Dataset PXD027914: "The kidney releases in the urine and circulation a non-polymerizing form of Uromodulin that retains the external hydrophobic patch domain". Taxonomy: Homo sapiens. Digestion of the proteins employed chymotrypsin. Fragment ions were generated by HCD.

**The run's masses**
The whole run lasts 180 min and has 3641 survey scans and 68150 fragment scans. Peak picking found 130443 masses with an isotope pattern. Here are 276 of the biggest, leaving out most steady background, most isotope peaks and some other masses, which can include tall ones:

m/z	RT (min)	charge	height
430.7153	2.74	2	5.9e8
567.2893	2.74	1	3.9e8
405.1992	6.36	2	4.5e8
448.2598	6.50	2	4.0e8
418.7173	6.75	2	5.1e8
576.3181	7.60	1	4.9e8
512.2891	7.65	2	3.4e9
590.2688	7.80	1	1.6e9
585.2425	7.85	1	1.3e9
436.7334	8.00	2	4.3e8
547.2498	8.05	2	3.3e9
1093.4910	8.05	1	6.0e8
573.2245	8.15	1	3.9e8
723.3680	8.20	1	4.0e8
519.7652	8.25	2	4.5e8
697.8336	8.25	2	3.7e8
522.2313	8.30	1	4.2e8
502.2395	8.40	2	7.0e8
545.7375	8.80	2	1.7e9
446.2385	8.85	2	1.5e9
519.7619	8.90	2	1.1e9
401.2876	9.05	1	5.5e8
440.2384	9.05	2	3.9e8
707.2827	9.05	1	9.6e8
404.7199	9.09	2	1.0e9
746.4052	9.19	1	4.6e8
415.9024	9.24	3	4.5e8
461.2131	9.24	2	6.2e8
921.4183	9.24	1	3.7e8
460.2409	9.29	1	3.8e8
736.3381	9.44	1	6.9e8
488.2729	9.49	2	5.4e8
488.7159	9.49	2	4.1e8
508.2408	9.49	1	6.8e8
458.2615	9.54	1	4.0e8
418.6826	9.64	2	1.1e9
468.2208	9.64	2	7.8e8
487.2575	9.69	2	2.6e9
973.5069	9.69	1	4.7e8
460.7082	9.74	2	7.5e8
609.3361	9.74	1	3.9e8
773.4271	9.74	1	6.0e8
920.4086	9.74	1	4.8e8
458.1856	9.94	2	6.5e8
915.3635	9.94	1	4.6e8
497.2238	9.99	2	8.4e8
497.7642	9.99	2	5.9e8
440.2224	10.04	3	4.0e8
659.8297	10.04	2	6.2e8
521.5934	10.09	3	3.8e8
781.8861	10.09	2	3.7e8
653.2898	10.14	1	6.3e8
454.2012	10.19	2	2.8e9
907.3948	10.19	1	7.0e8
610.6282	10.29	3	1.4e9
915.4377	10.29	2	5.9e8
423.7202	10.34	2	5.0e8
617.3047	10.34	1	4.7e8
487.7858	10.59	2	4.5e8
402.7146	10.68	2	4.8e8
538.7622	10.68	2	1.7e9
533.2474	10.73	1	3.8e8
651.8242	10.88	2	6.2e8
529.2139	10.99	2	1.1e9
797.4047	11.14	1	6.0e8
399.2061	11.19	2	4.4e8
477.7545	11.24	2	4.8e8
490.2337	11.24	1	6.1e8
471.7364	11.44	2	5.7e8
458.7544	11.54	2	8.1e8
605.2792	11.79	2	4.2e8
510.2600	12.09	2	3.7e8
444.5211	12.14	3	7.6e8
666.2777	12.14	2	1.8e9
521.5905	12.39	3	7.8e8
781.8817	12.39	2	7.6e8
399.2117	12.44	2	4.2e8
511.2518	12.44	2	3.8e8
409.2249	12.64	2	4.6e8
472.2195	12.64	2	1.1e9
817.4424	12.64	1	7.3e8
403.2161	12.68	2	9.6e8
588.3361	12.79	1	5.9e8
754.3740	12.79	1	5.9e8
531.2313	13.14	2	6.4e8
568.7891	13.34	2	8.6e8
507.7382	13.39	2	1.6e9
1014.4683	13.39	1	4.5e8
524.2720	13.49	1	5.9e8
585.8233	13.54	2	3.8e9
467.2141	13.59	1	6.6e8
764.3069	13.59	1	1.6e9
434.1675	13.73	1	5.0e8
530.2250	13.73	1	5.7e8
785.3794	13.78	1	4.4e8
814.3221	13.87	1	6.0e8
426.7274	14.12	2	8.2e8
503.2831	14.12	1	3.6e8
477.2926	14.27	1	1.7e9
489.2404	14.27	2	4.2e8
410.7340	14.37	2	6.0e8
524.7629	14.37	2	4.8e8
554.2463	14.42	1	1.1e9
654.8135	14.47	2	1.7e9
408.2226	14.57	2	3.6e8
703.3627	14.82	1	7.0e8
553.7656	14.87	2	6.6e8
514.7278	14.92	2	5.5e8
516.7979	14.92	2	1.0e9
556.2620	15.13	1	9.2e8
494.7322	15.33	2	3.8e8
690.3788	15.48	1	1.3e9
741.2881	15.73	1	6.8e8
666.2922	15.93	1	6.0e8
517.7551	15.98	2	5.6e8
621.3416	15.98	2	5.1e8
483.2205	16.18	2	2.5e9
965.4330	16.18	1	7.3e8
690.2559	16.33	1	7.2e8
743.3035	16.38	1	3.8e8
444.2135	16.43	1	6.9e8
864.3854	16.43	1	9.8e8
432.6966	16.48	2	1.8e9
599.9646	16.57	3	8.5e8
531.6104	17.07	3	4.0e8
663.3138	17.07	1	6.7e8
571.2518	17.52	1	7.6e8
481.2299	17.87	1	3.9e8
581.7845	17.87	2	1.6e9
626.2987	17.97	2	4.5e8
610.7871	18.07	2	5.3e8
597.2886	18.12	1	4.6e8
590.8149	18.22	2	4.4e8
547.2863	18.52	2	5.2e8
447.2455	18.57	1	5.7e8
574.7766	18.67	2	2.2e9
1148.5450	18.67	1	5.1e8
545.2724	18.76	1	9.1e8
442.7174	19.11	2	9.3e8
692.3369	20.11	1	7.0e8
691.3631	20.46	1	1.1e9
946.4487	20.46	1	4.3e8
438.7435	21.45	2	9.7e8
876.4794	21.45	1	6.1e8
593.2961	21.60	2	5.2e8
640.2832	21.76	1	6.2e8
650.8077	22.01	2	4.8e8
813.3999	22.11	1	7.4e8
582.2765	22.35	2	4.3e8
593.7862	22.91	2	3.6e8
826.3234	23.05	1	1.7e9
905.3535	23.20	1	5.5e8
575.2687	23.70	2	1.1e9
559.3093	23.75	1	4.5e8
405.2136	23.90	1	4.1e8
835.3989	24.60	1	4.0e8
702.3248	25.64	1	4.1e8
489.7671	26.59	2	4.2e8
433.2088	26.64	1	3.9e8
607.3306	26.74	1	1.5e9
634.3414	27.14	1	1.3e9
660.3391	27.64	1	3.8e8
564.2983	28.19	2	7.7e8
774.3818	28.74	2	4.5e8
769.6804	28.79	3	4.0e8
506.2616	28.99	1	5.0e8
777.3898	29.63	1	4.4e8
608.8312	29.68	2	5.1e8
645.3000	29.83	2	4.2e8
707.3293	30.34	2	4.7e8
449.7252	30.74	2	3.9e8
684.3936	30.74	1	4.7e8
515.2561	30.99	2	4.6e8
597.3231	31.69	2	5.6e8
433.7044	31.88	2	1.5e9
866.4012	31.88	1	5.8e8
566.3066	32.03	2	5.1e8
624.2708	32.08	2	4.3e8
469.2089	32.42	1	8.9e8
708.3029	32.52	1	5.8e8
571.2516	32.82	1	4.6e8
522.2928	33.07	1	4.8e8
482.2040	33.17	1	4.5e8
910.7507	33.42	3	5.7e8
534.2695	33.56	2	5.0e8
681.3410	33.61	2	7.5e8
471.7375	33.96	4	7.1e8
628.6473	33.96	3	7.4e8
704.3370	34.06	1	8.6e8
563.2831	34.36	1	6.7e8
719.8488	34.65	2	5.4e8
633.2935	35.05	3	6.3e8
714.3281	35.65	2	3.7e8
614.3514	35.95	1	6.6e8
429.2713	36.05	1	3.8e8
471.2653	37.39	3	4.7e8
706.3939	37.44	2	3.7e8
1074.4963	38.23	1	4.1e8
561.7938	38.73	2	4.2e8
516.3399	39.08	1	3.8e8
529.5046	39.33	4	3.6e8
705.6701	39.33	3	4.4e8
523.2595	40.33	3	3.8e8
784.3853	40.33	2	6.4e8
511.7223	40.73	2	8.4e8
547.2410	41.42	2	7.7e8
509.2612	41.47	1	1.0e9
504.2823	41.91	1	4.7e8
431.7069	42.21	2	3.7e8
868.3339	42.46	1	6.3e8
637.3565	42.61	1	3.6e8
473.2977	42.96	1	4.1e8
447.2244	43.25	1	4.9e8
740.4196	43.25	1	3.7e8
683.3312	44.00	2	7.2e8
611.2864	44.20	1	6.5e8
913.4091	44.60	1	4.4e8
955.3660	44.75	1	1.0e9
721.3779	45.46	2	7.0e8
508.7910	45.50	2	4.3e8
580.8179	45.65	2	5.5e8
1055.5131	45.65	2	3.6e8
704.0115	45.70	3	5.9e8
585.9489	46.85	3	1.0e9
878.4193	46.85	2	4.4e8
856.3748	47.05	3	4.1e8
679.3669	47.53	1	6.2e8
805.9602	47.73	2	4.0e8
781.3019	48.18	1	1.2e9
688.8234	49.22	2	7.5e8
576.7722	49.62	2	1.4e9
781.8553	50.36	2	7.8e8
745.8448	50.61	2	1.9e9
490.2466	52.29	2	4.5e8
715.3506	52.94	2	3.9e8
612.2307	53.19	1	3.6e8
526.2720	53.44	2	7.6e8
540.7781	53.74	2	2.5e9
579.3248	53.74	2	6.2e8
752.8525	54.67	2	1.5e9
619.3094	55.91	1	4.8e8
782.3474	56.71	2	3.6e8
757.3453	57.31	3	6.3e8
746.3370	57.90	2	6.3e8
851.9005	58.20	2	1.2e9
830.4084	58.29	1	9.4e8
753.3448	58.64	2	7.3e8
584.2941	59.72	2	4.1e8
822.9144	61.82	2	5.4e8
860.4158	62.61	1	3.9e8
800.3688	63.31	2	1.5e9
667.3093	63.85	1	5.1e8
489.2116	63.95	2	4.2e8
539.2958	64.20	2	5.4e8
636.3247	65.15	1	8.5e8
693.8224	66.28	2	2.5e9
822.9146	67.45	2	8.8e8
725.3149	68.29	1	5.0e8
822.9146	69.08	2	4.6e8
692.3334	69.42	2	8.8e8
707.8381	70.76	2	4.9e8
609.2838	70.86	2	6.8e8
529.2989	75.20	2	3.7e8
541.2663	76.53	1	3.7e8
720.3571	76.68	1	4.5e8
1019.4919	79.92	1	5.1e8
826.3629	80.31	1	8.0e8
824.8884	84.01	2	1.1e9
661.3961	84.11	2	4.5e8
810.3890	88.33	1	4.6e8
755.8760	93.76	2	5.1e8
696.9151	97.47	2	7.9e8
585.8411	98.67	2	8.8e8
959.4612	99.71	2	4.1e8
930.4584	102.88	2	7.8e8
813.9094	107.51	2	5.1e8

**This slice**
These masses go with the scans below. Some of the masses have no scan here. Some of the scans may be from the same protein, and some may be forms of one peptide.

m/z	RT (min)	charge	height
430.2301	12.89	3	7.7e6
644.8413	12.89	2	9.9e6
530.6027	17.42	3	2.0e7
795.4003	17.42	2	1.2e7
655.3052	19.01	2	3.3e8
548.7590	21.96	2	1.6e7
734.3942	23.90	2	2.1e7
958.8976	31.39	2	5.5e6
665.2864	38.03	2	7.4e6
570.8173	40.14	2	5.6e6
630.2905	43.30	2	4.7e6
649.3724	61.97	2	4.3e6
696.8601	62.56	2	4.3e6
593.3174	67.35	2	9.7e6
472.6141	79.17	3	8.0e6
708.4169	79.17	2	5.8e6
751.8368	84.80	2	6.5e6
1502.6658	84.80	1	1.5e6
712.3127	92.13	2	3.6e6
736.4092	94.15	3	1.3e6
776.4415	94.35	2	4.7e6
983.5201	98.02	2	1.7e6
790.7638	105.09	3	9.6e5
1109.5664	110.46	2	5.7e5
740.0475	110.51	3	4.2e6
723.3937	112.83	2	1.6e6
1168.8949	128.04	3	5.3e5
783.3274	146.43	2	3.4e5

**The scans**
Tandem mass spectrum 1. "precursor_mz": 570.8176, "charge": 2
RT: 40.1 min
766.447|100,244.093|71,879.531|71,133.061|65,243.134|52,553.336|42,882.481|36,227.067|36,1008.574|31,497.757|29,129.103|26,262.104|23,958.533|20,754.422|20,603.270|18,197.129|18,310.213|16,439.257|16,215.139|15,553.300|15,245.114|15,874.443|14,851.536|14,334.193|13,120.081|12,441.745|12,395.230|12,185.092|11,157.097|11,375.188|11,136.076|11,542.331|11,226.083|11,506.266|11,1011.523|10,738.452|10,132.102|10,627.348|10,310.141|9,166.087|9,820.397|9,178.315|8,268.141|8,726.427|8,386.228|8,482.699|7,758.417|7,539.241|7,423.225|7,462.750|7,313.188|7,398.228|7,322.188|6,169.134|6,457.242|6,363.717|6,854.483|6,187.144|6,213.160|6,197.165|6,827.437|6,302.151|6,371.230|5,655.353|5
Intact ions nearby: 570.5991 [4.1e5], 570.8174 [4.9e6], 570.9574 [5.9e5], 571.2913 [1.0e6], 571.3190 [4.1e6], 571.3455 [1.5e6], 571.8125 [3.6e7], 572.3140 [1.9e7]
Proposed sequence: KEAQLPVIEN
Estimated probability: 99%
Protein: Plasminogen (PLG, P00747)
Fragment assignments: {"y_1": 133.06, "y_2-H2O": 244.09, "y_2": 262.10, "internal LPV": 310.21, "internal AQL": 313.19, "b_6^2": 334.19, "y_3": 375.19, "internal PVIE": 439.26, "b_4": 457.24, "b_5-NH3": 553.30, "a_7": 738.45, "b_7": 766.45, "a_8": 851.54, "b_8": 879.53, "b_9": 1008.57}

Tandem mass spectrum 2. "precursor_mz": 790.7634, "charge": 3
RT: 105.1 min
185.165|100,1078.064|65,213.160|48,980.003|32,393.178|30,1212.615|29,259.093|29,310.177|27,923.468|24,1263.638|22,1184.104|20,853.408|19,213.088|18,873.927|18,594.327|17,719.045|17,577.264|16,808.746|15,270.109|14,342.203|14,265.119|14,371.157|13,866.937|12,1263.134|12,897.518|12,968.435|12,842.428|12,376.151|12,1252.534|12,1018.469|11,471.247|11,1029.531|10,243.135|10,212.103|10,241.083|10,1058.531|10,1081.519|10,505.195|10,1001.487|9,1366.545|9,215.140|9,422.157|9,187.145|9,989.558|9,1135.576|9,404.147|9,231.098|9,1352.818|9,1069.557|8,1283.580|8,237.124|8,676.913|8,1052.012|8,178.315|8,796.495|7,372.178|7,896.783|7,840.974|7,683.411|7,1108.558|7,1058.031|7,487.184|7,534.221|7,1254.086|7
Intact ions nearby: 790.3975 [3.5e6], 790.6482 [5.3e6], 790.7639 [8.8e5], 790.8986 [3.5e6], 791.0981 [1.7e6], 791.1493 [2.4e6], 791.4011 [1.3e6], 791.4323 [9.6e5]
Proposed sequence: KLSSPAVITDKVIPAC[Carbamidomethyl]LPSPNY
Estimated probability: 90%
Protein: Plasminogen (PLG, P00747)
Fragment assignments: {"y_3-NH3": 376.15, "y_3": 393.18, "y_5": 577.26, "b_13^2": 676.91, "b_7": 683.41, "b_8": 796.50, "b_16^2": 840.97, "b_17^2": 897.52, "b_19^2": 989.56, "y_9": 1018.47, "y_11-H2O": 1212.62, "b_13": 1352.82}
Probable co-eluting peptide: VIEEYTGPDPVLVGRLHSDIDSGDGNIKY [z=4] - b_2 213.16, y_2 310.18, b_3 342.20, b_4 471.25, y_5 594.33, y_8 853.41, y_9 968.44, y_10 1081.52, y_12 1283.58

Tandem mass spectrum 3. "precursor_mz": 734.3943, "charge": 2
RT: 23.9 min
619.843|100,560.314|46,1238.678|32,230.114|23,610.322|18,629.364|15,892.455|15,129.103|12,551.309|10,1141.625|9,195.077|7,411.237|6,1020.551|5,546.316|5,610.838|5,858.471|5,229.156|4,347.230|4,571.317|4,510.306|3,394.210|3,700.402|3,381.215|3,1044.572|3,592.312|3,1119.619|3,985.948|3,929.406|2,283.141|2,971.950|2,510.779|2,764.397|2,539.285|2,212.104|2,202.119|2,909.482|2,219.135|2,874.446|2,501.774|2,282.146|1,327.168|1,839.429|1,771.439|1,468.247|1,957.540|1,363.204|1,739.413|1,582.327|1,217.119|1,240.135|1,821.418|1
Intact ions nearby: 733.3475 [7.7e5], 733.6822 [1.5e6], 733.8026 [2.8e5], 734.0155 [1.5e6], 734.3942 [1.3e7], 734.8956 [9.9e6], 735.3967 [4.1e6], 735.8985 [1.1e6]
Proposed sequence: TQPPSVSAAPGQKVT
Estimated probability: 99%
Protein: Immunoglobulin lambda variable 1-51 (IGLV1-51, P01701)
Fragment assignments: {"a_2": 202.12, "b_2-H2O": 212.10, "y_2": 219.14, "b_2": 230.11, "internal AAP": 240.14, "internal PPS": 282.15, "internal PGQ": 283.14, "b_3": 327.17, "y_3": 347.23, "internal PPSV": 381.22, "internal PGQK": 411.24, "internal PPSVS": 468.25, "internal PGQKV": 510.31, "internal PPSVSA": 539.29, "y_12^2": 571.32, "a_6": 582.33, "b_6-H2O": 592.31, "b_6": 610.32, "y_13-H2O^2": 610.84, "y_13^2": 619.84, "y_6": 629.36, "y_7": 700.40, "y_8": 771.44, "b_9-H2O": 821.42, "b_9": 839.43, "y_9": 858.47, "y_10": 957.54, "y_11": 1044.57, "y_12": 1141.63, "y_13": 1238.68}

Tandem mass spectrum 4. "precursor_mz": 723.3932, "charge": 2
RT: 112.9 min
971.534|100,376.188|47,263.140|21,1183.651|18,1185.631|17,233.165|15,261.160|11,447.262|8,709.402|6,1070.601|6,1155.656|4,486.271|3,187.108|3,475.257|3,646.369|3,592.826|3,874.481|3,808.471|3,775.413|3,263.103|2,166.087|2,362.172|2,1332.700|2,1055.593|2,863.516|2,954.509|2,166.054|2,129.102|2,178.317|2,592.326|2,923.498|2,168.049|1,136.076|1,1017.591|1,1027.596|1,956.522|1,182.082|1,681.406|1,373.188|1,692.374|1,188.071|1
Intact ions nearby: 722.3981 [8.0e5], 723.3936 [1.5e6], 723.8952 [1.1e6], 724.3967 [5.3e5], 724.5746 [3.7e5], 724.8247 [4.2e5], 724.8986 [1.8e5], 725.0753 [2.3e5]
Proposed sequence: IFDVPVERVQPF
Estimated probability: 99%
Protein: Gamma-butyrobetaine dioxygenase (BBOX1, O75936)
Fragment assignments: {"y_1": 166.09, "a_2": 233.17, "b_2": 261.16, "internal FD": 263.10, "y_2": 263.14, "internal FDV": 362.17, "y_3-H2O": 373.19, "b_3": 376.19, "a_4": 447.26, "b_4": 475.26, "y_8^2": 486.27, "b_10^2": 592.33, "y_5": 646.37, "internal PVERVQ": 709.40, "y_6": 775.41, "y_7": 874.48, "y_8-NH3": 954.51, "b_8": 956.52, "y_8": 971.53, "a_9": 1027.60, "b_9": 1055.59, "y_9": 1070.60, "a_10": 1155.66, "b_10": 1183.65, "y_10": 1185.63, "y_11": 1332.70}

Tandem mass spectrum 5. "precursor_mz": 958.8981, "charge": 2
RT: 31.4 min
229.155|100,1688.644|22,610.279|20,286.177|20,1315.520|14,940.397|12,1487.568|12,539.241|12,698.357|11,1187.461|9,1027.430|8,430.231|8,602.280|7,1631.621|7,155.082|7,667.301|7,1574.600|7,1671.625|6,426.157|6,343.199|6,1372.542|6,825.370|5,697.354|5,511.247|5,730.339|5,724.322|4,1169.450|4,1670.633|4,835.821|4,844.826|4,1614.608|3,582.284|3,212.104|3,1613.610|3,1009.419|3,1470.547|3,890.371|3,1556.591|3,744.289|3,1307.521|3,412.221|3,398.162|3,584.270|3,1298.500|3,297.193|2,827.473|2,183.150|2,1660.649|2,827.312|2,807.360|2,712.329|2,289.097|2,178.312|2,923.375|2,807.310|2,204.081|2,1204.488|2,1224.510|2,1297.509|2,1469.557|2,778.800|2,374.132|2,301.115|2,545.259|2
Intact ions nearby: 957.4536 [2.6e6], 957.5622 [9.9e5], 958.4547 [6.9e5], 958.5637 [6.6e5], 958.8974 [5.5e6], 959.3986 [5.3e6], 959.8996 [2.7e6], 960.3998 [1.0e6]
Proposed sequence: C[Carbamidomethyl]AGHLAGGTDSC[Carbamidomethyl]QGDSGGPL
Estimated probability: 99%
Protein: Plasminogen (PLG, P00747)
Fragment assignments: {"internal GP": 155.08, "a_2": 204.08, "internal GGP": 212.10, "y_2": 229.16, "y_3": 286.18, "b_3": 289.10, "internal QGD": 301.12, "y_4": 343.20, "a_4": 398.16, "y_5-H2O": 412.22, "b_4": 426.16, "y_5": 430.23, "a_5": 511.25, "b_5": 539.24, "y_6": 545.26, "a_6": 582.28, "y_7-H2O": 584.27, "y_7": 602.28, "b_6": 610.28, "b_7": 667.30, "y_8-H2O": 712.33, "b_8": 724.32, "y_8": 730.34, "b_15^2": 744.29, "b_16-H2O^2": 778.80, "b_17-H2O^2": 807.31, "b_9-H2O": 807.36, "b_9": 825.37, "b_18-H2O^2": 835.82, "b_18^2": 844.83, "y_9": 890.37, "b_10": 940.40, "b_11-H2O": 1009.42, "b_11": 1027.43, "b_12-H2O": 1169.45, "b_12": 1187.46, "b_13-H2O": 1297.51, "b_13-NH3": 1298.50, "y_14": 1307.52, "b_13": 1315.52, "b_14": 1372.54, "b_15-H2O": 1469.56, "b_15-NH3": 1470.55, "b_15": 1487.57, "b_16-H2O": 1556.59, "b_16": 1574.60, "b_17-H2O": 1613.61, "b_17-NH3": 1614.61, "b_17": 1631.62, "a_18": 1660.65, "b_18-H2O": 1670.63, "b_18-NH3": 1671.63, "b_18": 1688.64}

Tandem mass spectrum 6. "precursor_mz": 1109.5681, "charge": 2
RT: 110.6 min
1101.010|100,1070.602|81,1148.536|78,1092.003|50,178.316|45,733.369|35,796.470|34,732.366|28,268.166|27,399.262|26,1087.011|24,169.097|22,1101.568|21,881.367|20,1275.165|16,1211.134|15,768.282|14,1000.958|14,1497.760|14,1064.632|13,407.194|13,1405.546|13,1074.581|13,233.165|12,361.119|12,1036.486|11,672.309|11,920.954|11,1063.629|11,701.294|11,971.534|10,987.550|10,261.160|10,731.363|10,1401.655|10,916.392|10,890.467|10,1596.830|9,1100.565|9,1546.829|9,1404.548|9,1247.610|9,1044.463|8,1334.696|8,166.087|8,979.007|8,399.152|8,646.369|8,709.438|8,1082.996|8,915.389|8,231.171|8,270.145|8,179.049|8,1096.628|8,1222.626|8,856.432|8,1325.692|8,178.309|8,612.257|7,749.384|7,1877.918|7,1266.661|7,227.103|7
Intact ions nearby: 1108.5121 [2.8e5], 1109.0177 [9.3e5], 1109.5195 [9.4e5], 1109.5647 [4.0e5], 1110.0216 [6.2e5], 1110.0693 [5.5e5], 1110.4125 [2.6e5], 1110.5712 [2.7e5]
Compared with scan 4, the neutral mass is about 772.35 Da heavier. Shared peaks include scan 4's y_1, y_5, y_8 and y_9. Shifted by that mass: that scan's b_3 to 1148.54 (b_10 here), b_4 to 1247.61 (b_11 here).
Proposed sequence: NNATRDTIFDVPVERVQPF
Estimated probability: 90%
Protein: Gamma-butyrobetaine dioxygenase (BBOX1, O75936)
Fragment assignments: {"y_1": 166.09, "y_5": 646.37, "b_6": 672.31, "b_15-NH3^2": 856.43, "y_8": 971.53, "y_9": 1070.60, "parent-H2O^2": 1100.57, "b_10": 1148.54, "b_11": 1247.61, "y_13": 1546.83}

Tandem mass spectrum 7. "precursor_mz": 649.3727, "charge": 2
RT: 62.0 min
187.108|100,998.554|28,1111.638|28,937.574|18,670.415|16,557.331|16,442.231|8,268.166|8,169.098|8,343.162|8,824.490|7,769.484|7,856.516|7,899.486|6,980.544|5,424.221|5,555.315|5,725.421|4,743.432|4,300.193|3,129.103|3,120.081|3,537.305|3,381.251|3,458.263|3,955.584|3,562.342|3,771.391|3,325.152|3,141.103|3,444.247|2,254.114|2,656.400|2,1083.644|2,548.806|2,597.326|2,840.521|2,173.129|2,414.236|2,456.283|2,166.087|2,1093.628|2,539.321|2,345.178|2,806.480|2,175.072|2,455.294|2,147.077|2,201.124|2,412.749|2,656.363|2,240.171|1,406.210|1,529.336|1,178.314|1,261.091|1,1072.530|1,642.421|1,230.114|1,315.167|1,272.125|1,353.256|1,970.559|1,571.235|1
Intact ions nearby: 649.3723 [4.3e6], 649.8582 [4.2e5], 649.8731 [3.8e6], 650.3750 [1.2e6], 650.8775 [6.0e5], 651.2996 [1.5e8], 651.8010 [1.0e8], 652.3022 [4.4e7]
Proposed sequence: SSPAVITDKVIPA
Estimated probability: 99%
Protein: Plasminogen (PLG, P00747)
Fragment assignments: {"a_2": 147.08, "y_2-H2O": 169.10, "b_2": 175.07, "y_2": 187.11, "b_3-H2O": 254.11, "internal PAV": 268.17, "b_3": 272.13, "y_3": 300.19, "a_4": 315.17, "b_4-H2O": 325.15, "b_4": 343.16, "internal TDK": 345.18, "y_4-H2O": 381.25, "a_5": 414.24, "b_5-H2O": 424.22, "b_5": 442.23, "internal TDKV": 444.25, "internal DKVI": 456.28, "internal ITDK": 458.26, "b_6-H2O": 537.31, "b_6": 555.32, "y_11^2": 562.34, "internal PAVITD": 597.33, "b_7": 656.36, "y_7-H2O": 725.42, "y_7": 743.43, "b_8": 771.39, "y_8": 856.52, "b_9": 899.49, "y_9-H2O": 937.57, "y_9": 955.58, "a_10": 970.56, "b_10-H2O": 980.54, "b_10": 998.55, "a_11": 1083.64, "b_11-H2O": 1093.63, "b_11": 1111.64}

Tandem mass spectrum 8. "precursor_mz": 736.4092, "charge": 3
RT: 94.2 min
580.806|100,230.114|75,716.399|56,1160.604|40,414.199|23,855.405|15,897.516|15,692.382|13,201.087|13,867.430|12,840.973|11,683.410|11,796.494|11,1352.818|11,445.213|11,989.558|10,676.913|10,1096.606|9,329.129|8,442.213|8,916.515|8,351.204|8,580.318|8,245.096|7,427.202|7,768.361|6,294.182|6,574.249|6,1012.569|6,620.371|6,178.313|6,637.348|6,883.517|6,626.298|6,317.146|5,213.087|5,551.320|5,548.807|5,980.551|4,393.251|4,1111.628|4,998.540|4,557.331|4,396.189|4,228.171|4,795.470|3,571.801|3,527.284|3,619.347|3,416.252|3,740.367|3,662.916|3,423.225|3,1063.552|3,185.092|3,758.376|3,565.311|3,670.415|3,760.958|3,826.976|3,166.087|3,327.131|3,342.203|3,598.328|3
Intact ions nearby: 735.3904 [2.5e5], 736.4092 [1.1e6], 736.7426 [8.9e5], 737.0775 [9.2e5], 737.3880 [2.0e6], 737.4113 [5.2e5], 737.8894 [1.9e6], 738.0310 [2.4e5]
Relative to scan 2, this peptide measures about 163.06 Da lighter. Recurring here: scan 2's b_7, b_8, b_13, b_13^2, b_16^2, b_17^2 and b_19^2. Moved by the same mass: that scan's y_3 to 230.11 (y_2 here), y_5 to 414.20 (y_4 here), y_9 to 855.41 (y_8 here).
Proposed sequence: KLSSPAVITDKVIPAC[Carbamidomethyl]LPSPN
Estimated probability: 99%
Protein: Plasminogen (PLG, P00747)
Fragment assignments: {"y_2-NH3": 213.09, "y_2": 230.11, "y_3": 317.15, "internal PAC[Carbamidomethyl]": 329.13, "y_4-H2O": 396.19, "y_4": 414.20, "b_4": 416.25, "internal IPAC[Carbamidomethyl]": 442.21, "y_5": 527.28, "y_11^2": 598.33, "b_12^2": 620.37, "internal PAC[Carbamidomethyl]LPS": 626.30, "b_13^2": 676.91, "b_7": 683.41, "b_15^2": 760.96, "b_8": 796.49, "b_16^2": 840.97, "y_8": 855.41, "b_17^2": 897.52, "b_19-H2O^2": 980.55, "b_19^2": 989.56, "b_10": 1012.57, "b_13": 1352.82}

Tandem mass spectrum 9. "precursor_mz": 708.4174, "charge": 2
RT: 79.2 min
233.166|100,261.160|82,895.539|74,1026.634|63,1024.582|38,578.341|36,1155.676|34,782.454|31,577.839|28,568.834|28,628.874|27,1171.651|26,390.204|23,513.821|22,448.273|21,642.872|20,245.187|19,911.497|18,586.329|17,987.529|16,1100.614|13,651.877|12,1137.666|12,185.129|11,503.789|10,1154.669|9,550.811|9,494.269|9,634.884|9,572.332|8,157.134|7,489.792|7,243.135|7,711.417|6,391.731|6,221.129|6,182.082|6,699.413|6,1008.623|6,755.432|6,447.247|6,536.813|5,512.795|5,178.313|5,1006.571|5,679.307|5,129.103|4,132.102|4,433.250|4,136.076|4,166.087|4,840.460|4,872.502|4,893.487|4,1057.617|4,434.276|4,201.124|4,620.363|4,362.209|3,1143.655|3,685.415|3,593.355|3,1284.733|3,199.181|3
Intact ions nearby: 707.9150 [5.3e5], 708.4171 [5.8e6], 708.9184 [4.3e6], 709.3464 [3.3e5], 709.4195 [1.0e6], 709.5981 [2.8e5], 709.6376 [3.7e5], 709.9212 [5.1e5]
Proposed sequence: FLEPTRKDIALL
Estimated probability: 99%
Protein: Plasminogen (PLG, P00747)
Fragment assignments: {"y_1": 132.10, "internal IA-CO": 157.13, "internal IA": 185.13, "a_2": 233.17, "internal LE": 243.14, "y_2": 245.19, "b_2": 261.16, "a_3": 362.21, "b_3": 390.20, "b_8^2": 494.27, "y_9^2": 513.82, "b_9^2": 550.81, "y_10^2": 578.34, "b_10^2": 586.33, "y_11^2": 634.88, "b_11^2": 642.87, "parent-H2O^2": 699.41, "internal PTRKDI": 711.42, "b_7": 872.50, "b_8": 987.53, "y_9-H2O": 1008.62, "y_9": 1026.63, "b_9": 1100.61, "y_10-H2O": 1137.67, "a_10": 1143.66, "y_10": 1155.68, "b_10": 1171.65, "b_11": 1284.73}

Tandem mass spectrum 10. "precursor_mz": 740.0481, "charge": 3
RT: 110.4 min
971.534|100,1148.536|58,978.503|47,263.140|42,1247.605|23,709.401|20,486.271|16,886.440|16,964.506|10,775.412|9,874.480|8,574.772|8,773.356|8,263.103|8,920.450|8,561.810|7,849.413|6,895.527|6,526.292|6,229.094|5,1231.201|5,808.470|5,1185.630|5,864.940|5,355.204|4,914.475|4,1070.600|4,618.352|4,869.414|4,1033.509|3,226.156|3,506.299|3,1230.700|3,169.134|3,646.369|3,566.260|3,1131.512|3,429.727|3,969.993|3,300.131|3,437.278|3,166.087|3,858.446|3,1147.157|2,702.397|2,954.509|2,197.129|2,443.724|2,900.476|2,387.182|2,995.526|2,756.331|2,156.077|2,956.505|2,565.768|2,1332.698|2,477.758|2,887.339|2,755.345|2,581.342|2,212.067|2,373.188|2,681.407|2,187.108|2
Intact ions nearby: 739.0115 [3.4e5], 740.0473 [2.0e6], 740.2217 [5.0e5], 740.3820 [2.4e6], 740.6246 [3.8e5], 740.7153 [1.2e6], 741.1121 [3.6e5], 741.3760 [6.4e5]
The same neutral mass as scan 6, in a different charge state and at about the same time. Recurring here: scan 6's b_10, b_11, y_1, y_5, y_8 and y_9.
Proposed sequence: NNATRDTIFDVPVERVQPF
Estimated probability: 99%
Protein: Gamma-butyrobetaine dioxygenase (BBOX1, O75936)
Fragment assignments: {"y_1": 166.09, "internal VP-CO": 169.13, "internal VP": 197.13, "b_2-NH3": 212.07, "b_2": 229.09, "internal FD": 263.10, "y_2": 263.14, "b_3": 300.13, "y_3-H2O": 373.19, "b_7^2": 387.18, "b_8^2": 443.72, "y_8-NH3^2": 477.76, "y_8^2": 486.27, "b_10-H2O^2": 565.77, "b_10-NH3^2": 566.26, "b_10^2": 574.77, "internal PVERV": 581.34, "y_5": 646.37, "internal PVERVQ": 709.40, "b_7-H2O": 755.35, "b_7-NH3": 756.33, "b_7": 773.36, "y_6": 775.41, "a_8": 858.45, "b_15^2": 864.94, "b_8-NH3": 869.41, "y_7": 874.48, "b_8": 886.44, "y_15-H2O^2": 900.48, "b_16^2": 914.48, "y_8-NH3": 954.51, "b_17-NH3^2": 969.99, "y_8": 971.53, "b_17^2": 978.50, "y_17^2": 995.53, "b_9": 1033.51, "y_9": 1070.60, "b_10-NH3": 1131.51, "b_10": 1148.54, "y_10": 1185.63, "b_11": 1247.61, "y_11": 1332.70}

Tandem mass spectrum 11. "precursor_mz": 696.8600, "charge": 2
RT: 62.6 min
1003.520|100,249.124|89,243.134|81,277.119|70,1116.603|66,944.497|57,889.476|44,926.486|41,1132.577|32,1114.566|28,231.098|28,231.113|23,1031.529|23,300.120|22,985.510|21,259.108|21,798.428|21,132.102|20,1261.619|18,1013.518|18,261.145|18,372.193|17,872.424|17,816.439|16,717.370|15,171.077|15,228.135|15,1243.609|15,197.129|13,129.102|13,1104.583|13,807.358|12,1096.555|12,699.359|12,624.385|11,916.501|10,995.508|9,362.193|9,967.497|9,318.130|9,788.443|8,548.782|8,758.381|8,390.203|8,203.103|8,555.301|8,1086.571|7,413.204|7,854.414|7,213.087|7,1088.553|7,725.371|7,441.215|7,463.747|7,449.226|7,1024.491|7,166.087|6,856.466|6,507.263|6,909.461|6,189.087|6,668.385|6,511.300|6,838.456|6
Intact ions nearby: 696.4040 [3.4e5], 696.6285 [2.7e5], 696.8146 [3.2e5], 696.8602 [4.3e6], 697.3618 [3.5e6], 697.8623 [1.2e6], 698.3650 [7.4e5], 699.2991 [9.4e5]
Proposed sequence: EFLNGRVQSTEL
Estimated probability: 99%
Protein: Plasminogen (PLG, P00747)
Fragment assignments: {"y_1": 132.10, "internal ST-H2O": 171.08, "internal ST": 189.09, "internal TE-CO": 203.10, "internal TE-H2O": 213.09, "internal LN": 228.14, "internal TE": 231.10, "y_2-H2O": 243.13, "a_2": 249.12, "b_2-H2O": 259.11, "y_2": 261.15, "b_2": 277.12, "internal STE-H2O": 300.12, "internal STE": 318.13, "y_3": 362.19, "b_3-H2O": 372.19, "b_3": 390.20, "y_4": 449.23, "b_8-H2O^2": 463.75, "b_9-H2O^2": 507.26, "b_6-H2O": 699.36, "b_6": 717.37, "a_7": 788.44, "b_7-H2O": 798.43, "b_7": 816.44, "y_8": 889.48, "a_8": 916.50, "b_8-H2O": 926.49, "b_8": 944.50, "y_9-H2O": 985.51, "y_9": 1003.52, "b_9-H2O": 1013.52, "b_9": 1031.53, "a_10": 1104.58, "b_10-H2O": 1114.57, "y_10": 1116.60, "b_10": 1132.58, "b_11-H2O": 1243.61, "b_11": 1261.62}

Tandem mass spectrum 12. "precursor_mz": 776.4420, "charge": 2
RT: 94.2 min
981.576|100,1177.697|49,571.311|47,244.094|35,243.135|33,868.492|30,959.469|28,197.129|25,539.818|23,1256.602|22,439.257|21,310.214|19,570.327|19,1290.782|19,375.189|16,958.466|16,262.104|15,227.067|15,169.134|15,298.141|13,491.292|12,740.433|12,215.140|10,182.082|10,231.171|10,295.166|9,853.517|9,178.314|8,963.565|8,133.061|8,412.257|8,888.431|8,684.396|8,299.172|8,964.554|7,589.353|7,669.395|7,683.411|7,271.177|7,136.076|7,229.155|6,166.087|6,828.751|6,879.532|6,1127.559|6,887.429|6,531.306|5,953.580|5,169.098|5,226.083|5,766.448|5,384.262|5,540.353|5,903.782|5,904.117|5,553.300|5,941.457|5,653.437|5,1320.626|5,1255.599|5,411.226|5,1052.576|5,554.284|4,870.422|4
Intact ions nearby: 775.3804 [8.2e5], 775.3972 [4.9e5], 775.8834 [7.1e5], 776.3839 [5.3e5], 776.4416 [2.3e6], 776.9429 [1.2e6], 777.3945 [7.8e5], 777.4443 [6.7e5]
Compared with scan 1, the neutral mass is about 411.25 Da heavier. Shared peaks include scan 1's y_1, y_2 and y_3. Moved by the same mass, divided by the ion's charge: scan 1's b_4 to 868.49 (b_9 here), b_6^2 to 539.82 (b_11^2 here), b_7 to 1177.70 (b_12 here), b_8 to 1290.78 (b_13 here).
Proposed sequence: GAGLLKEAQLPVIEN
Estimated probability: 99%
Protein: Plasminogen (PLG, P00747)
Fragment assignments: {"y_1": 133.06, "internal PV-CO": 169.13, "internal PV": 197.13, "internal IE-CO": 215.14, "internal IE": 243.14, "y_2-H2O": 244.09, "y_2": 262.10, "a_4": 271.18, "b_4": 299.17, "internal LPV": 310.21, "y_3": 375.19, "a_5": 384.26, "b_5": 412.26, "internal PVIE": 439.26, "b_10^2": 491.29, "b_11-NH3^2": 531.31, "b_11^2": 539.82, "b_6": 540.35, "y_5-H2O": 553.30, "y_5-NH3": 554.28, "y_5": 571.31, "b_12^2": 589.35, "b_7": 669.40, "y_6": 684.40, "b_8": 740.43, "b_9": 868.49, "a_10": 953.58, "b_10-H2O": 963.57, "b_10-NH3": 964.55, "b_10": 981.58, "b_12": 1177.70, "b_13": 1290.78}

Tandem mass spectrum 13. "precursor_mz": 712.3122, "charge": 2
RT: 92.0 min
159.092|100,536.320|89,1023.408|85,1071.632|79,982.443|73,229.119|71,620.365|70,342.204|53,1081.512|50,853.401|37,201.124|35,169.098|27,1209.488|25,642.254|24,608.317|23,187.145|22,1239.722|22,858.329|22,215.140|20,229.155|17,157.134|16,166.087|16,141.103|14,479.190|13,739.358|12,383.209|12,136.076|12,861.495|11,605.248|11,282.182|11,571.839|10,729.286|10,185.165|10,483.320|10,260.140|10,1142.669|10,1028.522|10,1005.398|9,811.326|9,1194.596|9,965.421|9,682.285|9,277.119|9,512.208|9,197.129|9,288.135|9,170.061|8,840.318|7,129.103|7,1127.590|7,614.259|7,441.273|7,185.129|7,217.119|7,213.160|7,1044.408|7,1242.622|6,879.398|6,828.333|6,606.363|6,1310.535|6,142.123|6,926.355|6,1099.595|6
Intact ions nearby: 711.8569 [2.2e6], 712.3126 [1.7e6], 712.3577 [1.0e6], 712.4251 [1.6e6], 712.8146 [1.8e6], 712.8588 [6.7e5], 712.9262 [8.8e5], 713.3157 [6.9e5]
Proposed sequence: ITWPDEHYSEF
Estimated probability: 99%
Protein: Gamma-butyrobetaine dioxygenase (BBOX1, O75936)
Fragment assignments: {"imm(Y)": 136.08, "imm(W)": 159.09, "y_1": 166.09, "a_2": 187.15, "b_2-H2O": 197.13, "b_2": 215.14, "y_2-H2O": 277.12, "b_3-H2O": 383.21, "internal PDEH": 479.19, "y_8^2": 512.21, "y_9^2": 605.25, "internal PDEHY": 642.25, "y_5": 682.29, "internal PDEHYS": 729.29, "y_6": 811.33, "b_7": 879.40, "y_7": 926.36, "y_8-H2O": 1005.40, "y_8": 1023.41, "y_9": 1209.49, "y_10": 1310.54}
Probable co-eluting peptide: DLLVENMGRVNY [z=2] - b_2 229.12, b_3 342.20, b_4 441.27, y_5 608.32, y_6 739.36, y_7 853.40, y_8 982.44, b_9 1028.52, y_9 1081.51, b_10 1127.59, y_10 1194.60

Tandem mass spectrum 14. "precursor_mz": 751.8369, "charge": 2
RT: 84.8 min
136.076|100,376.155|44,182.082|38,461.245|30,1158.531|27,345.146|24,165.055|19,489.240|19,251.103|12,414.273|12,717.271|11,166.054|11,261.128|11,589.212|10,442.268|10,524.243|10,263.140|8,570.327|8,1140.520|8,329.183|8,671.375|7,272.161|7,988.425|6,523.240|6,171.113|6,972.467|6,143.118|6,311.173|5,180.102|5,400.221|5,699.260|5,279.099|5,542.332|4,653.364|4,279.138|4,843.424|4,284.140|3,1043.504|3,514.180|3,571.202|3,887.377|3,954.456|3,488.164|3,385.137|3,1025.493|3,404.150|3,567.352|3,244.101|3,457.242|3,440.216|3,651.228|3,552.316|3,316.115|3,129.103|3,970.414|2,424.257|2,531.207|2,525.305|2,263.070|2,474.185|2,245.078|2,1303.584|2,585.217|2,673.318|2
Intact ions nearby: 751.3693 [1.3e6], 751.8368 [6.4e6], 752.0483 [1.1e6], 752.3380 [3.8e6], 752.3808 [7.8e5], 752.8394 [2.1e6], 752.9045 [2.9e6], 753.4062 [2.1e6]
Proposed sequence: GITGLQTGDEADYY
Estimated probability: 99%
Protein: Immunoglobulin lambda variable 1-51 (IGLV1-51, P01701)
Fragment assignments: {"imm(Y)": 136.08, "a_2": 143.12, "b_2": 171.11, "y_1": 182.08, "internal DE": 245.08, "internal DY-CO": 251.10, "b_3": 272.16, "internal DY": 279.10, "b_4-H2O": 311.17, "internal DEA": 316.12, "b_4": 329.18, "y_2": 345.15, "internal TGLQ": 400.22, "a_5": 414.27, "b_5-H2O": 424.26, "b_5": 442.27, "y_4": 531.21, "a_6": 542.33, "b_6-H2O": 552.32, "b_6": 570.33, "b_7-H2O": 653.36, "b_7": 671.38, "b_9": 843.42, "b_10-H2O": 954.46, "b_10": 972.47, "b_11-H2O": 1025.49, "b_11": 1043.50, "b_12-H2O": 1140.52, "b_12": 1158.53, "b_13-H2O": 1303.58}

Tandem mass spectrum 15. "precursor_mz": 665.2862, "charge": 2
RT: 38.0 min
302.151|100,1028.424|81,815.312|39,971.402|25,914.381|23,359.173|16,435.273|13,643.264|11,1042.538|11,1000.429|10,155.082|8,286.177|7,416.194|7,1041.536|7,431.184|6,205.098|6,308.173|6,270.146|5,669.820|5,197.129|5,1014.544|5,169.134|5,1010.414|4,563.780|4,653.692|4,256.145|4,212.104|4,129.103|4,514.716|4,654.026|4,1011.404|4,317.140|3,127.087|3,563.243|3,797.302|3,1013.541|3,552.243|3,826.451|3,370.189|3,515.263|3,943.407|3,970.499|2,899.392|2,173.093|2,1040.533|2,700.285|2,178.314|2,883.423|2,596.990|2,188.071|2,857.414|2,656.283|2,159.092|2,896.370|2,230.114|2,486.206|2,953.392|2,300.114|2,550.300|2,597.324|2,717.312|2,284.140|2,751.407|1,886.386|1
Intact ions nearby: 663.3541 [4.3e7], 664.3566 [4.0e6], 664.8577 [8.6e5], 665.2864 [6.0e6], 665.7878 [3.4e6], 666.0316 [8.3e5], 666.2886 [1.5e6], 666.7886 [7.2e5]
Proposed sequence: C[Carbamidomethyl]RNPDGDVGGPW
Estimated probability: 99%
Protein: Plasminogen (PLG, P00747)
Fragment assignments: {"internal GP-CO": 127.09, "internal GP": 155.08, "imm(W)": 159.09, "y_1": 205.10, "internal NP": 212.10, "y_2-H2O": 284.14, "b_2-NH3": 300.11, "y_2": 302.15, "b_2": 317.14, "y_3": 359.17, "y_4": 416.19, "b_3": 431.18, "b_9^2": 486.21, "b_10^2": 514.72, "y_5": 515.26, "b_11^2": 563.24, "b_5": 643.26, "parent-H2O^2": 656.28, "b_6": 700.29, "b_7-H2O": 797.30, "b_7": 815.31, "a_8": 886.39, "b_8-H2O": 896.37, "y_9": 899.39, "b_8": 914.38, "a_9": 943.41, "b_9-H2O": 953.39, "b_9": 971.40, "a_10": 1000.43, "b_10-H2O": 1010.41, "b_10-NH3": 1011.40, "b_10": 1028.42}

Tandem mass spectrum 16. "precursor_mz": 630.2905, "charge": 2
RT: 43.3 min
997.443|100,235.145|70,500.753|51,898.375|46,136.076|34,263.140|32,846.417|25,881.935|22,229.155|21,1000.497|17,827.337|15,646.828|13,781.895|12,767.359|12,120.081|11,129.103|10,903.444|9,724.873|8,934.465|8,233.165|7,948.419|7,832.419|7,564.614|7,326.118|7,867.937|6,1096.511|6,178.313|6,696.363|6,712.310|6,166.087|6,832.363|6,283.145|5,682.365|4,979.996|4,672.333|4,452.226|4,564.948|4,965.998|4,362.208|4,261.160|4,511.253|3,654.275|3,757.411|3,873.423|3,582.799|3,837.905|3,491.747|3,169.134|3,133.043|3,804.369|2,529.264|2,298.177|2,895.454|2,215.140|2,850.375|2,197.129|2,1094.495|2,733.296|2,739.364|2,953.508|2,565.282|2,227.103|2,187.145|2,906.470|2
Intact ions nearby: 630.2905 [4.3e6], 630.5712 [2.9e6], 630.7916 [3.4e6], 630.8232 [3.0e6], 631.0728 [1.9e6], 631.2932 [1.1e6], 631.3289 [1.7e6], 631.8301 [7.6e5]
Proposed sequence: YVVADRTEC[Carbamidomethyl]F
Estimated probability: 99%
Protein: Plasminogen (PLG, P00747)
Fragment assignments: {"imm(F)": 120.08, "imm(C(cam))": 133.04, "imm(Y)": 136.08, "y_1": 166.09, "a_2": 235.15, "b_2": 263.14, "y_2": 326.12, "b_3": 362.21, "y_5": 712.31, "y_6": 827.34, "y_7": 898.38, "a_8": 906.47, "b_8": 934.47, "y_8": 997.44, "b_9": 1094.50, "y_9": 1096.51}

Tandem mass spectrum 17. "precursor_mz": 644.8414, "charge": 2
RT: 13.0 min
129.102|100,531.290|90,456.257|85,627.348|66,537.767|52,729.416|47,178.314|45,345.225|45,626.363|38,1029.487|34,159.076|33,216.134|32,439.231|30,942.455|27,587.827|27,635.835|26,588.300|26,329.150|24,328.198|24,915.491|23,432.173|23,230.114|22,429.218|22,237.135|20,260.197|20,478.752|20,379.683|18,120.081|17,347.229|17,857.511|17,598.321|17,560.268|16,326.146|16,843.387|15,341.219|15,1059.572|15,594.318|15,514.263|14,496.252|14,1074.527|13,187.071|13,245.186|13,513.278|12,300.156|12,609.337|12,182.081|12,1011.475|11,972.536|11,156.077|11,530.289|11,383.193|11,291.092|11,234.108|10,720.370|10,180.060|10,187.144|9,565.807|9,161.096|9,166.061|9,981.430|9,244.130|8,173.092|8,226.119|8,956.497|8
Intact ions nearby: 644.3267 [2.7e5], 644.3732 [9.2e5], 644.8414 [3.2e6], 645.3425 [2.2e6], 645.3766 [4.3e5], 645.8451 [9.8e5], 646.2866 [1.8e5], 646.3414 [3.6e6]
Proposed sequence: TGASDKPGEVSKL
Estimated probability: 99%
Protein: Gamma-butyrobetaine dioxygenase (BBOX1, O75936)
Fragment assignments: {"b_2": 159.08, "b_3": 230.11, "y_2": 260.20, "y_3": 347.23, "internal PGEV": 383.19, "b_5": 432.17, "y_10^2": 530.29, "b_6": 560.27, "y_11^2": 565.81, "y_12^2": 594.32, "internal PGEVSK": 598.32, "parent-H2O^2": 635.84, "y_7": 729.42, "b_9": 843.39, "y_8": 857.51, "b_10": 942.46, "y_9": 972.54, "b_11-H2O": 1011.48, "b_11": 1029.49, "y_10": 1059.57}

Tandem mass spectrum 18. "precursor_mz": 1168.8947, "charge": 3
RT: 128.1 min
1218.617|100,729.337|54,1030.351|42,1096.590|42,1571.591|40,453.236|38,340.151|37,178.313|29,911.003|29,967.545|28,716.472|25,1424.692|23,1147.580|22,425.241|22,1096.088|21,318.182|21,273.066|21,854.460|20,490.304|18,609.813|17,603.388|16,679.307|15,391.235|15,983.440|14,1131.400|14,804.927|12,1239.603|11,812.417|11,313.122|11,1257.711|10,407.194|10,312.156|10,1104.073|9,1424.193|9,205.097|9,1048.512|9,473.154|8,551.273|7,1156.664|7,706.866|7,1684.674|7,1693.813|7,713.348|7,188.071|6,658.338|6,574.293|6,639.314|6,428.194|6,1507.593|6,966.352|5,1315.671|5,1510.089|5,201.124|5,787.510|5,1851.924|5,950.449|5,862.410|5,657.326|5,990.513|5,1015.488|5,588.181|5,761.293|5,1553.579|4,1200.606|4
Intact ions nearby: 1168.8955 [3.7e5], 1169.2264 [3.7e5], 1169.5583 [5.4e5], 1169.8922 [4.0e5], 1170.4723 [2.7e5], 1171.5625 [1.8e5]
Proposed sequence: KKC[Carbamidomethyl]SGTEASVVAPPPVVLLPDVETPSEEDC[Carbamidomethyl]M[Oxidation]F
Estimated probability: 90%
Protein: Plasminogen (PLG, P00747)
Fragment assignments: {"internal PDV": 312.16, "y_2": 313.12, "internal PPPV": 391.24, "internal LPDV": 425.24, "y_3": 473.15, "internal PPPVV": 490.30, "b_11^2": 574.29, "y_4": 588.18, "internal PPPVVL": 603.39, "b_12^2": 609.81, "b_13^2": 658.34, "b_14^2": 706.87, "b_16^2": 804.93, "b_17^2": 854.46, "b_8": 862.41, "b_18^2": 911.00, "y_8-CH4SO": 966.35, "b_19^2": 967.55, "y_8": 1030.35, "b_10": 1048.51, "y_9": 1131.40, "b_11": 1147.58, "b_12-H2O": 1200.61, "b_12": 1218.62, "b_13": 1315.67, "y_13-CH4SO": 1507.59, "y_13-H2O": 1553.58, "y_13": 1571.59, "y_14": 1684.67}

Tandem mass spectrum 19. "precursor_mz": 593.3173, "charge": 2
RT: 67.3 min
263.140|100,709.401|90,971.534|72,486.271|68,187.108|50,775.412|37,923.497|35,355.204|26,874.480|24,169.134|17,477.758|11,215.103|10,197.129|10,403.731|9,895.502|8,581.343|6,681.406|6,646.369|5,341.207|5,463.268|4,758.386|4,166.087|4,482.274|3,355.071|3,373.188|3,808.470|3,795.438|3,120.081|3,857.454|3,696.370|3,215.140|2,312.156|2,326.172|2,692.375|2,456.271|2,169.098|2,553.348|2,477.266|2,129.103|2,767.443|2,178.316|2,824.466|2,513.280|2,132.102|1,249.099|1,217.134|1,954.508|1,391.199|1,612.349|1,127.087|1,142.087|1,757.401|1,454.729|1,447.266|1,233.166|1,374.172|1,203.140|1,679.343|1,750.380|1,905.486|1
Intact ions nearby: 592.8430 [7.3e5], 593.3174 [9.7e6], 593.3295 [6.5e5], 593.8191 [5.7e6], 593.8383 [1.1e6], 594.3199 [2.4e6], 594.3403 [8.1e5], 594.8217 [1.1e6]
Compared with scan 4, the neutral mass is about 260.15 Da lighter. Recurring here: scan 4's y_1, y_2, y_5, y_6, y_7, y_8 and y_8^2. Shifted by that mass: scan 4's b_4 to 215.10 (b_2 here), b_8 to 696.37 (b_6 here), b_9 to 795.44 (b_7 here), b_10 to 923.50 (b_8 here).
Proposed sequence: DVPVERVQPF
Estimated probability: 99%
Protein: Gamma-butyrobetaine dioxygenase (BBOX1, O75936)
Fragment assignments: {"imm(F)": 120.08, "y_1": 166.09, "internal VP-CO": 169.13, "a_2": 187.11, "internal VP": 197.13, "b_2": 215.10, "y_2": 263.14, "b_3": 312.16, "internal PVE": 326.17, "y_3-H2O": 373.19, "y_3-NH3": 374.17, "y_3": 391.20, "y_8-H2O^2": 477.27, "y_8-NH3^2": 477.76, "internal PVER": 482.27, "y_8^2": 486.27, "internal ERVQ": 513.28, "internal PVERV": 581.34, "y_5": 646.37, "b_6-NH3": 679.34, "b_6": 696.37, "internal PVERVQ": 709.40, "y_6-H2O": 757.40, "y_6-NH3": 758.39, "a_7": 767.44, "y_6": 775.41, "b_7": 795.44, "y_7-NH3": 857.45, "y_7": 874.48, "a_8": 895.50, "b_8-H2O": 905.49, "b_8": 923.50, "y_8-NH3": 954.51, "y_8": 971.53}

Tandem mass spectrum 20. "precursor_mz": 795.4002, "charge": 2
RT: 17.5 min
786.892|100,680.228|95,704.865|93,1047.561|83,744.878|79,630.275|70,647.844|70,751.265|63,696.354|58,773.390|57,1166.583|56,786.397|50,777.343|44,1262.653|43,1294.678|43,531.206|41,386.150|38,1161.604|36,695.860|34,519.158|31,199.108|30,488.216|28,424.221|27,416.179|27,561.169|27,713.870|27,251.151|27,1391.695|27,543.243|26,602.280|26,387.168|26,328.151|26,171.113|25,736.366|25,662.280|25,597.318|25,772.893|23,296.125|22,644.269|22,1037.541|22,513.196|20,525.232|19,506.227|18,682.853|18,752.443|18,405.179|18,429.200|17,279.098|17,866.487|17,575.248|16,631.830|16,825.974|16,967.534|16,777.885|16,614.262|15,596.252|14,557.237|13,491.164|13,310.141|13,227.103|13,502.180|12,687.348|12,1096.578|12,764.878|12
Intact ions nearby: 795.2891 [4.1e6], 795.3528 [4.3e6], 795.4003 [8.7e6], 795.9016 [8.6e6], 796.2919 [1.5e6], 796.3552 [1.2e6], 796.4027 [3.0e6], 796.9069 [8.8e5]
Proposed sequence: TPETNPRAGLEKNY
Estimated probability: 99%
Protein: Plasminogen (PLG, P00747)
Fragment assignments: {"a_2": 171.11, "b_2": 199.11, "internal PE": 227.10, "y_2-NH3": 279.10, "y_2": 296.13, "b_3-H2O": 310.14, "b_3": 328.15, "y_3": 424.22, "b_4": 429.20, "b_5-H2O": 525.23, "b_5": 543.24, "y_11^2": 631.83, "b_12^2": 647.84, "y_12-H2O^2": 687.35, "b_13-H2O^2": 695.86, "y_12^2": 696.35, "b_13^2": 704.87, "y_13-NH3^2": 736.37, "y_13^2": 744.88, "parent-H2O^2": 786.40, "parent-NH3^2": 786.89, "b_10": 1037.54, "y_9": 1047.56, "y_10": 1161.60, "b_11": 1166.58, "y_11": 1262.65, "b_12": 1294.68, "y_12": 1391.70}

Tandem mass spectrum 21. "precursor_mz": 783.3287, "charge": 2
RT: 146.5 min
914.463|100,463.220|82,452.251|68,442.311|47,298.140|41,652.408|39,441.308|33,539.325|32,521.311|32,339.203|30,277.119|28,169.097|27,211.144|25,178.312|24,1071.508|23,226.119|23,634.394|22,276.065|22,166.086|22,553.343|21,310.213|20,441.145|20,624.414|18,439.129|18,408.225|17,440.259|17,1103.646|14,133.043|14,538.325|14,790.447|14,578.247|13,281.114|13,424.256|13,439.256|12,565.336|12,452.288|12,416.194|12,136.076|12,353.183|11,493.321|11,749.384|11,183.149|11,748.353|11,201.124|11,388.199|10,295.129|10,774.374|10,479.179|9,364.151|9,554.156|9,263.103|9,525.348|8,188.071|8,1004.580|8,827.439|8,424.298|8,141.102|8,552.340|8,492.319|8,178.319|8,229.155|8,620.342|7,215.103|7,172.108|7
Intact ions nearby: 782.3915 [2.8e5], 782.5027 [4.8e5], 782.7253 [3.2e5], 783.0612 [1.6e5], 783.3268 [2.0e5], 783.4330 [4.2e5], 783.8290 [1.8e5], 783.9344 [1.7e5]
Proposed sequence: VDFTDIGVDYC[Carbamidomethyl]DF
Estimated probability: 99%
Protein: Gamma-butyrobetaine dioxygenase (BBOX1, O75936)
Fragment assignments: {"imm(C(cam))": 133.04, "imm(Y)": 136.08, "y_1": 166.09, "b_2": 215.10, "y_2-H2O": 263.10, "y_2": 281.11, "y_3": 441.15, "b_4": 463.22, "b_5": 578.25, "b_7": 748.35}

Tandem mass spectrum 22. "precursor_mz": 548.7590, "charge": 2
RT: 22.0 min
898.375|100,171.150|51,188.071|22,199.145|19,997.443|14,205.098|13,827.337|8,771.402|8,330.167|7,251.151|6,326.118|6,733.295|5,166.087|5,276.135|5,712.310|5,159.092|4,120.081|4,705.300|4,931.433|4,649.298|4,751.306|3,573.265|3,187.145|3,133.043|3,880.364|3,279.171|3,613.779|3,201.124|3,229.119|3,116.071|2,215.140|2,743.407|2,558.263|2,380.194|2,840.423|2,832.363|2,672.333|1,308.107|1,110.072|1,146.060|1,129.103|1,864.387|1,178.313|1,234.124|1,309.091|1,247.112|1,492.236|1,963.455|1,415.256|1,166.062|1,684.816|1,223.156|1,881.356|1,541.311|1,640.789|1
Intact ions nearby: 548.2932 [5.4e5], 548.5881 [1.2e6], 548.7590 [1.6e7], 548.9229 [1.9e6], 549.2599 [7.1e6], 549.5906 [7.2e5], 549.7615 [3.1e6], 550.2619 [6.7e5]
Compared with scan 16, this peptide measures about 163.06 Da lighter. The peaks in common include scan 16's y_1, y_2, y_5, y_6, y_7 and y_8. Shifted by that mass: scan 16's b_3 to 199.15 (b_2 here), b_8 to 771.40 (b_7 here), b_9 to 931.43 (b_8 here).
Proposed sequence: VVADRTEC[Carbamidomethyl]F
Estimated probability: 99%
Protein: Plasminogen (PLG, P00747)
Fragment assignments: {"imm(F)": 120.08, "imm(C(cam))": 133.04, "y_1": 166.09, "a_2": 171.15, "b_2": 199.15, "y_2-H2O": 308.11, "y_2": 326.12, "b_5": 541.31, "y_5": 712.31, "a_7": 743.41, "b_7": 771.40, "y_6": 827.34, "y_7-H2O": 880.36, "y_7-NH3": 881.36, "y_7": 898.38, "b_8": 931.43, "y_8": 997.44}

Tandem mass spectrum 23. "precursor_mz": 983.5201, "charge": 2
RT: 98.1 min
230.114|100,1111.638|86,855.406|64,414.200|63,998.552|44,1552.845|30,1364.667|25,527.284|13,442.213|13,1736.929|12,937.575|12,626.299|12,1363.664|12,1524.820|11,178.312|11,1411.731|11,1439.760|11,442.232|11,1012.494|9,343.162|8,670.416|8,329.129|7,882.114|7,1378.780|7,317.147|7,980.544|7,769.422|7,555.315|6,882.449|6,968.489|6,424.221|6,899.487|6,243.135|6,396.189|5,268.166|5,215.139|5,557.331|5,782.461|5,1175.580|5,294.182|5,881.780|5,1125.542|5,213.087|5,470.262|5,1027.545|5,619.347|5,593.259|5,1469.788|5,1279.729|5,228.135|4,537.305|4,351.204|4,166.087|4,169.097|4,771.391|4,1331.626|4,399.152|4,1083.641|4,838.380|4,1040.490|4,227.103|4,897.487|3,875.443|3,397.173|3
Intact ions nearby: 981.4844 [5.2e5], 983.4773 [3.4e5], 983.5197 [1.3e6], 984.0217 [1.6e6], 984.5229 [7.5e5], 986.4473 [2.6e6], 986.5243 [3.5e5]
Relative to scan 8, the neutral mass is about 241.18 Da lighter. The peaks in common include that scan's y_2, y_3, y_4, y_5 and y_8. Moved by the same mass: scan 8's b_7 to 442.23 (b_5 here), b_8 to 555.32 (b_6 here), b_10 to 771.39 (b_8 here), b_13 to 1111.64 (b_11 here).
Proposed sequence: SSPAVITDKVIPAC[Carbamidomethyl]LPSPN
Estimated probability: 99%
Protein: Plasminogen (PLG, P00747)
Fragment assignments: {"internal PA": 169.10, "y_2-NH3": 213.09, "internal IT": 215.14, "y_2": 230.11, "internal PAV": 268.17, "y_3": 317.15, "internal PAC[Carbamidomethyl]": 329.13, "b_4": 343.16, "y_4-H2O": 396.19, "y_4-NH3": 397.17, "y_4": 414.20, "b_5-H2O": 424.22, "internal IPAC[Carbamidomethyl]": 442.21, "b_5": 442.23, "y_5": 527.28, "b_6-H2O": 537.31, "b_6": 555.32, "internal PAC[Carbamidomethyl]LPS": 626.30, "b_8": 771.39, "y_8-NH3": 838.38, "y_8": 855.41, "b_9": 899.49, "y_9": 968.49, "b_10-H2O": 980.54, "b_10": 998.55, "a_11": 1083.64, "b_11": 1111.64, "b_13": 1279.73, "y_13": 1411.73, "b_14": 1439.76, "y_14": 1524.82, "b_15": 1552.85, "b_17": 1736.93}

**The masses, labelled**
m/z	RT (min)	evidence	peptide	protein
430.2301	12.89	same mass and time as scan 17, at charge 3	TGASDKPGEVSKL	BBOX1
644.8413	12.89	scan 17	TGASDKPGEVSKL	BBOX1
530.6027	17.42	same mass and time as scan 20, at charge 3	TPETNPRAGLEKNY	PLG
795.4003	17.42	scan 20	TPETNPRAGLEKNY	PLG
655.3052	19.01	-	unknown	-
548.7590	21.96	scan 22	VVADRTEC[Carbamidomethyl]F	PLG
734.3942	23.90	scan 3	TQPPSVSAAPGQKVT	IGLV1-51
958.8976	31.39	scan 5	C[Carbamidomethyl]AGHLAGGTDSC[Carbamidomethyl]QGDSGGPL	PLG
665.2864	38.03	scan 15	C[Carbamidomethyl]RNPDGDVGGPW	PLG
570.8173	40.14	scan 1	KEAQLPVIEN	PLG
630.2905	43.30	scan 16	YVVADRTEC[Carbamidomethyl]F	PLG
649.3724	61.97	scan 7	SSPAVITDKVIPA	PLG
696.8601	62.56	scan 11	EFLNGRVQSTEL	PLG
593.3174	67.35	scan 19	DVPVERVQPF	BBOX1
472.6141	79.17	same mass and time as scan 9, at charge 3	FLEPTRKDIALL	PLG
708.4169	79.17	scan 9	FLEPTRKDIALL	PLG
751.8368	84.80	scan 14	GITGLQTGDEADYY	IGLV1-51
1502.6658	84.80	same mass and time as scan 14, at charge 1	GITGLQTGDEADYY	IGLV1-51
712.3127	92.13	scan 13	ITWPDEHYSEF	BBOX1
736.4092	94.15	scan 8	KLSSPAVITDKVIPAC[Carbamidomethyl]LPSPN	PLG
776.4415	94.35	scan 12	GAGLLKEAQLPVIEN	PLG
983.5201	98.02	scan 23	SSPAVITDKVIPAC[Carbamidomethyl]LPSPN	PLG
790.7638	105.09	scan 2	KLSSPAVITDKVIPAC[Carbamidomethyl]LPSPNY	PLG
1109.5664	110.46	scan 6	NNATRDTIFDVPVERVQPF	BBOX1
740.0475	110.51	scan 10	NNATRDTIFDVPVERVQPF	BBOX1
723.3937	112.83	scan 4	IFDVPVERVQPF	BBOX1
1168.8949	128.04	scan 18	KKC[Carbamidomethyl]SGTEASVVAPPPVVLLPDVETPSEEDC[Carbamidomethyl]M[Oxidation]F	PLG
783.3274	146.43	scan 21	VDFTDIGVDYC[Carbamidomethyl]DF	BBOX1

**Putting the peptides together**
- Scans 1, 2, 5, 7, 8, 9, 11, 12, 15, 16, 18, 20, 22 and 23: 14 peptides of Plasminogen (PLG, P00747). These scans cover residues 452-483, 517-542, 658-700, 712-726 and 733-764 of its 810 residues.
- Scans 3 and 14: 2 peptides of Immunoglobulin lambda variable 1-51 (IGLV1-51, P01701). These scans cover residues 24-38 and 94-107 of its 117 residues.
- Scans 4, 6, 10, 13, 17, 19 and 21: 6 peptides of Gamma-butyrobetaine dioxygenase (BBOX1, O75936). These scans cover residues 76-86, 153-165, 257-269 and 292-310 of its 387 residues.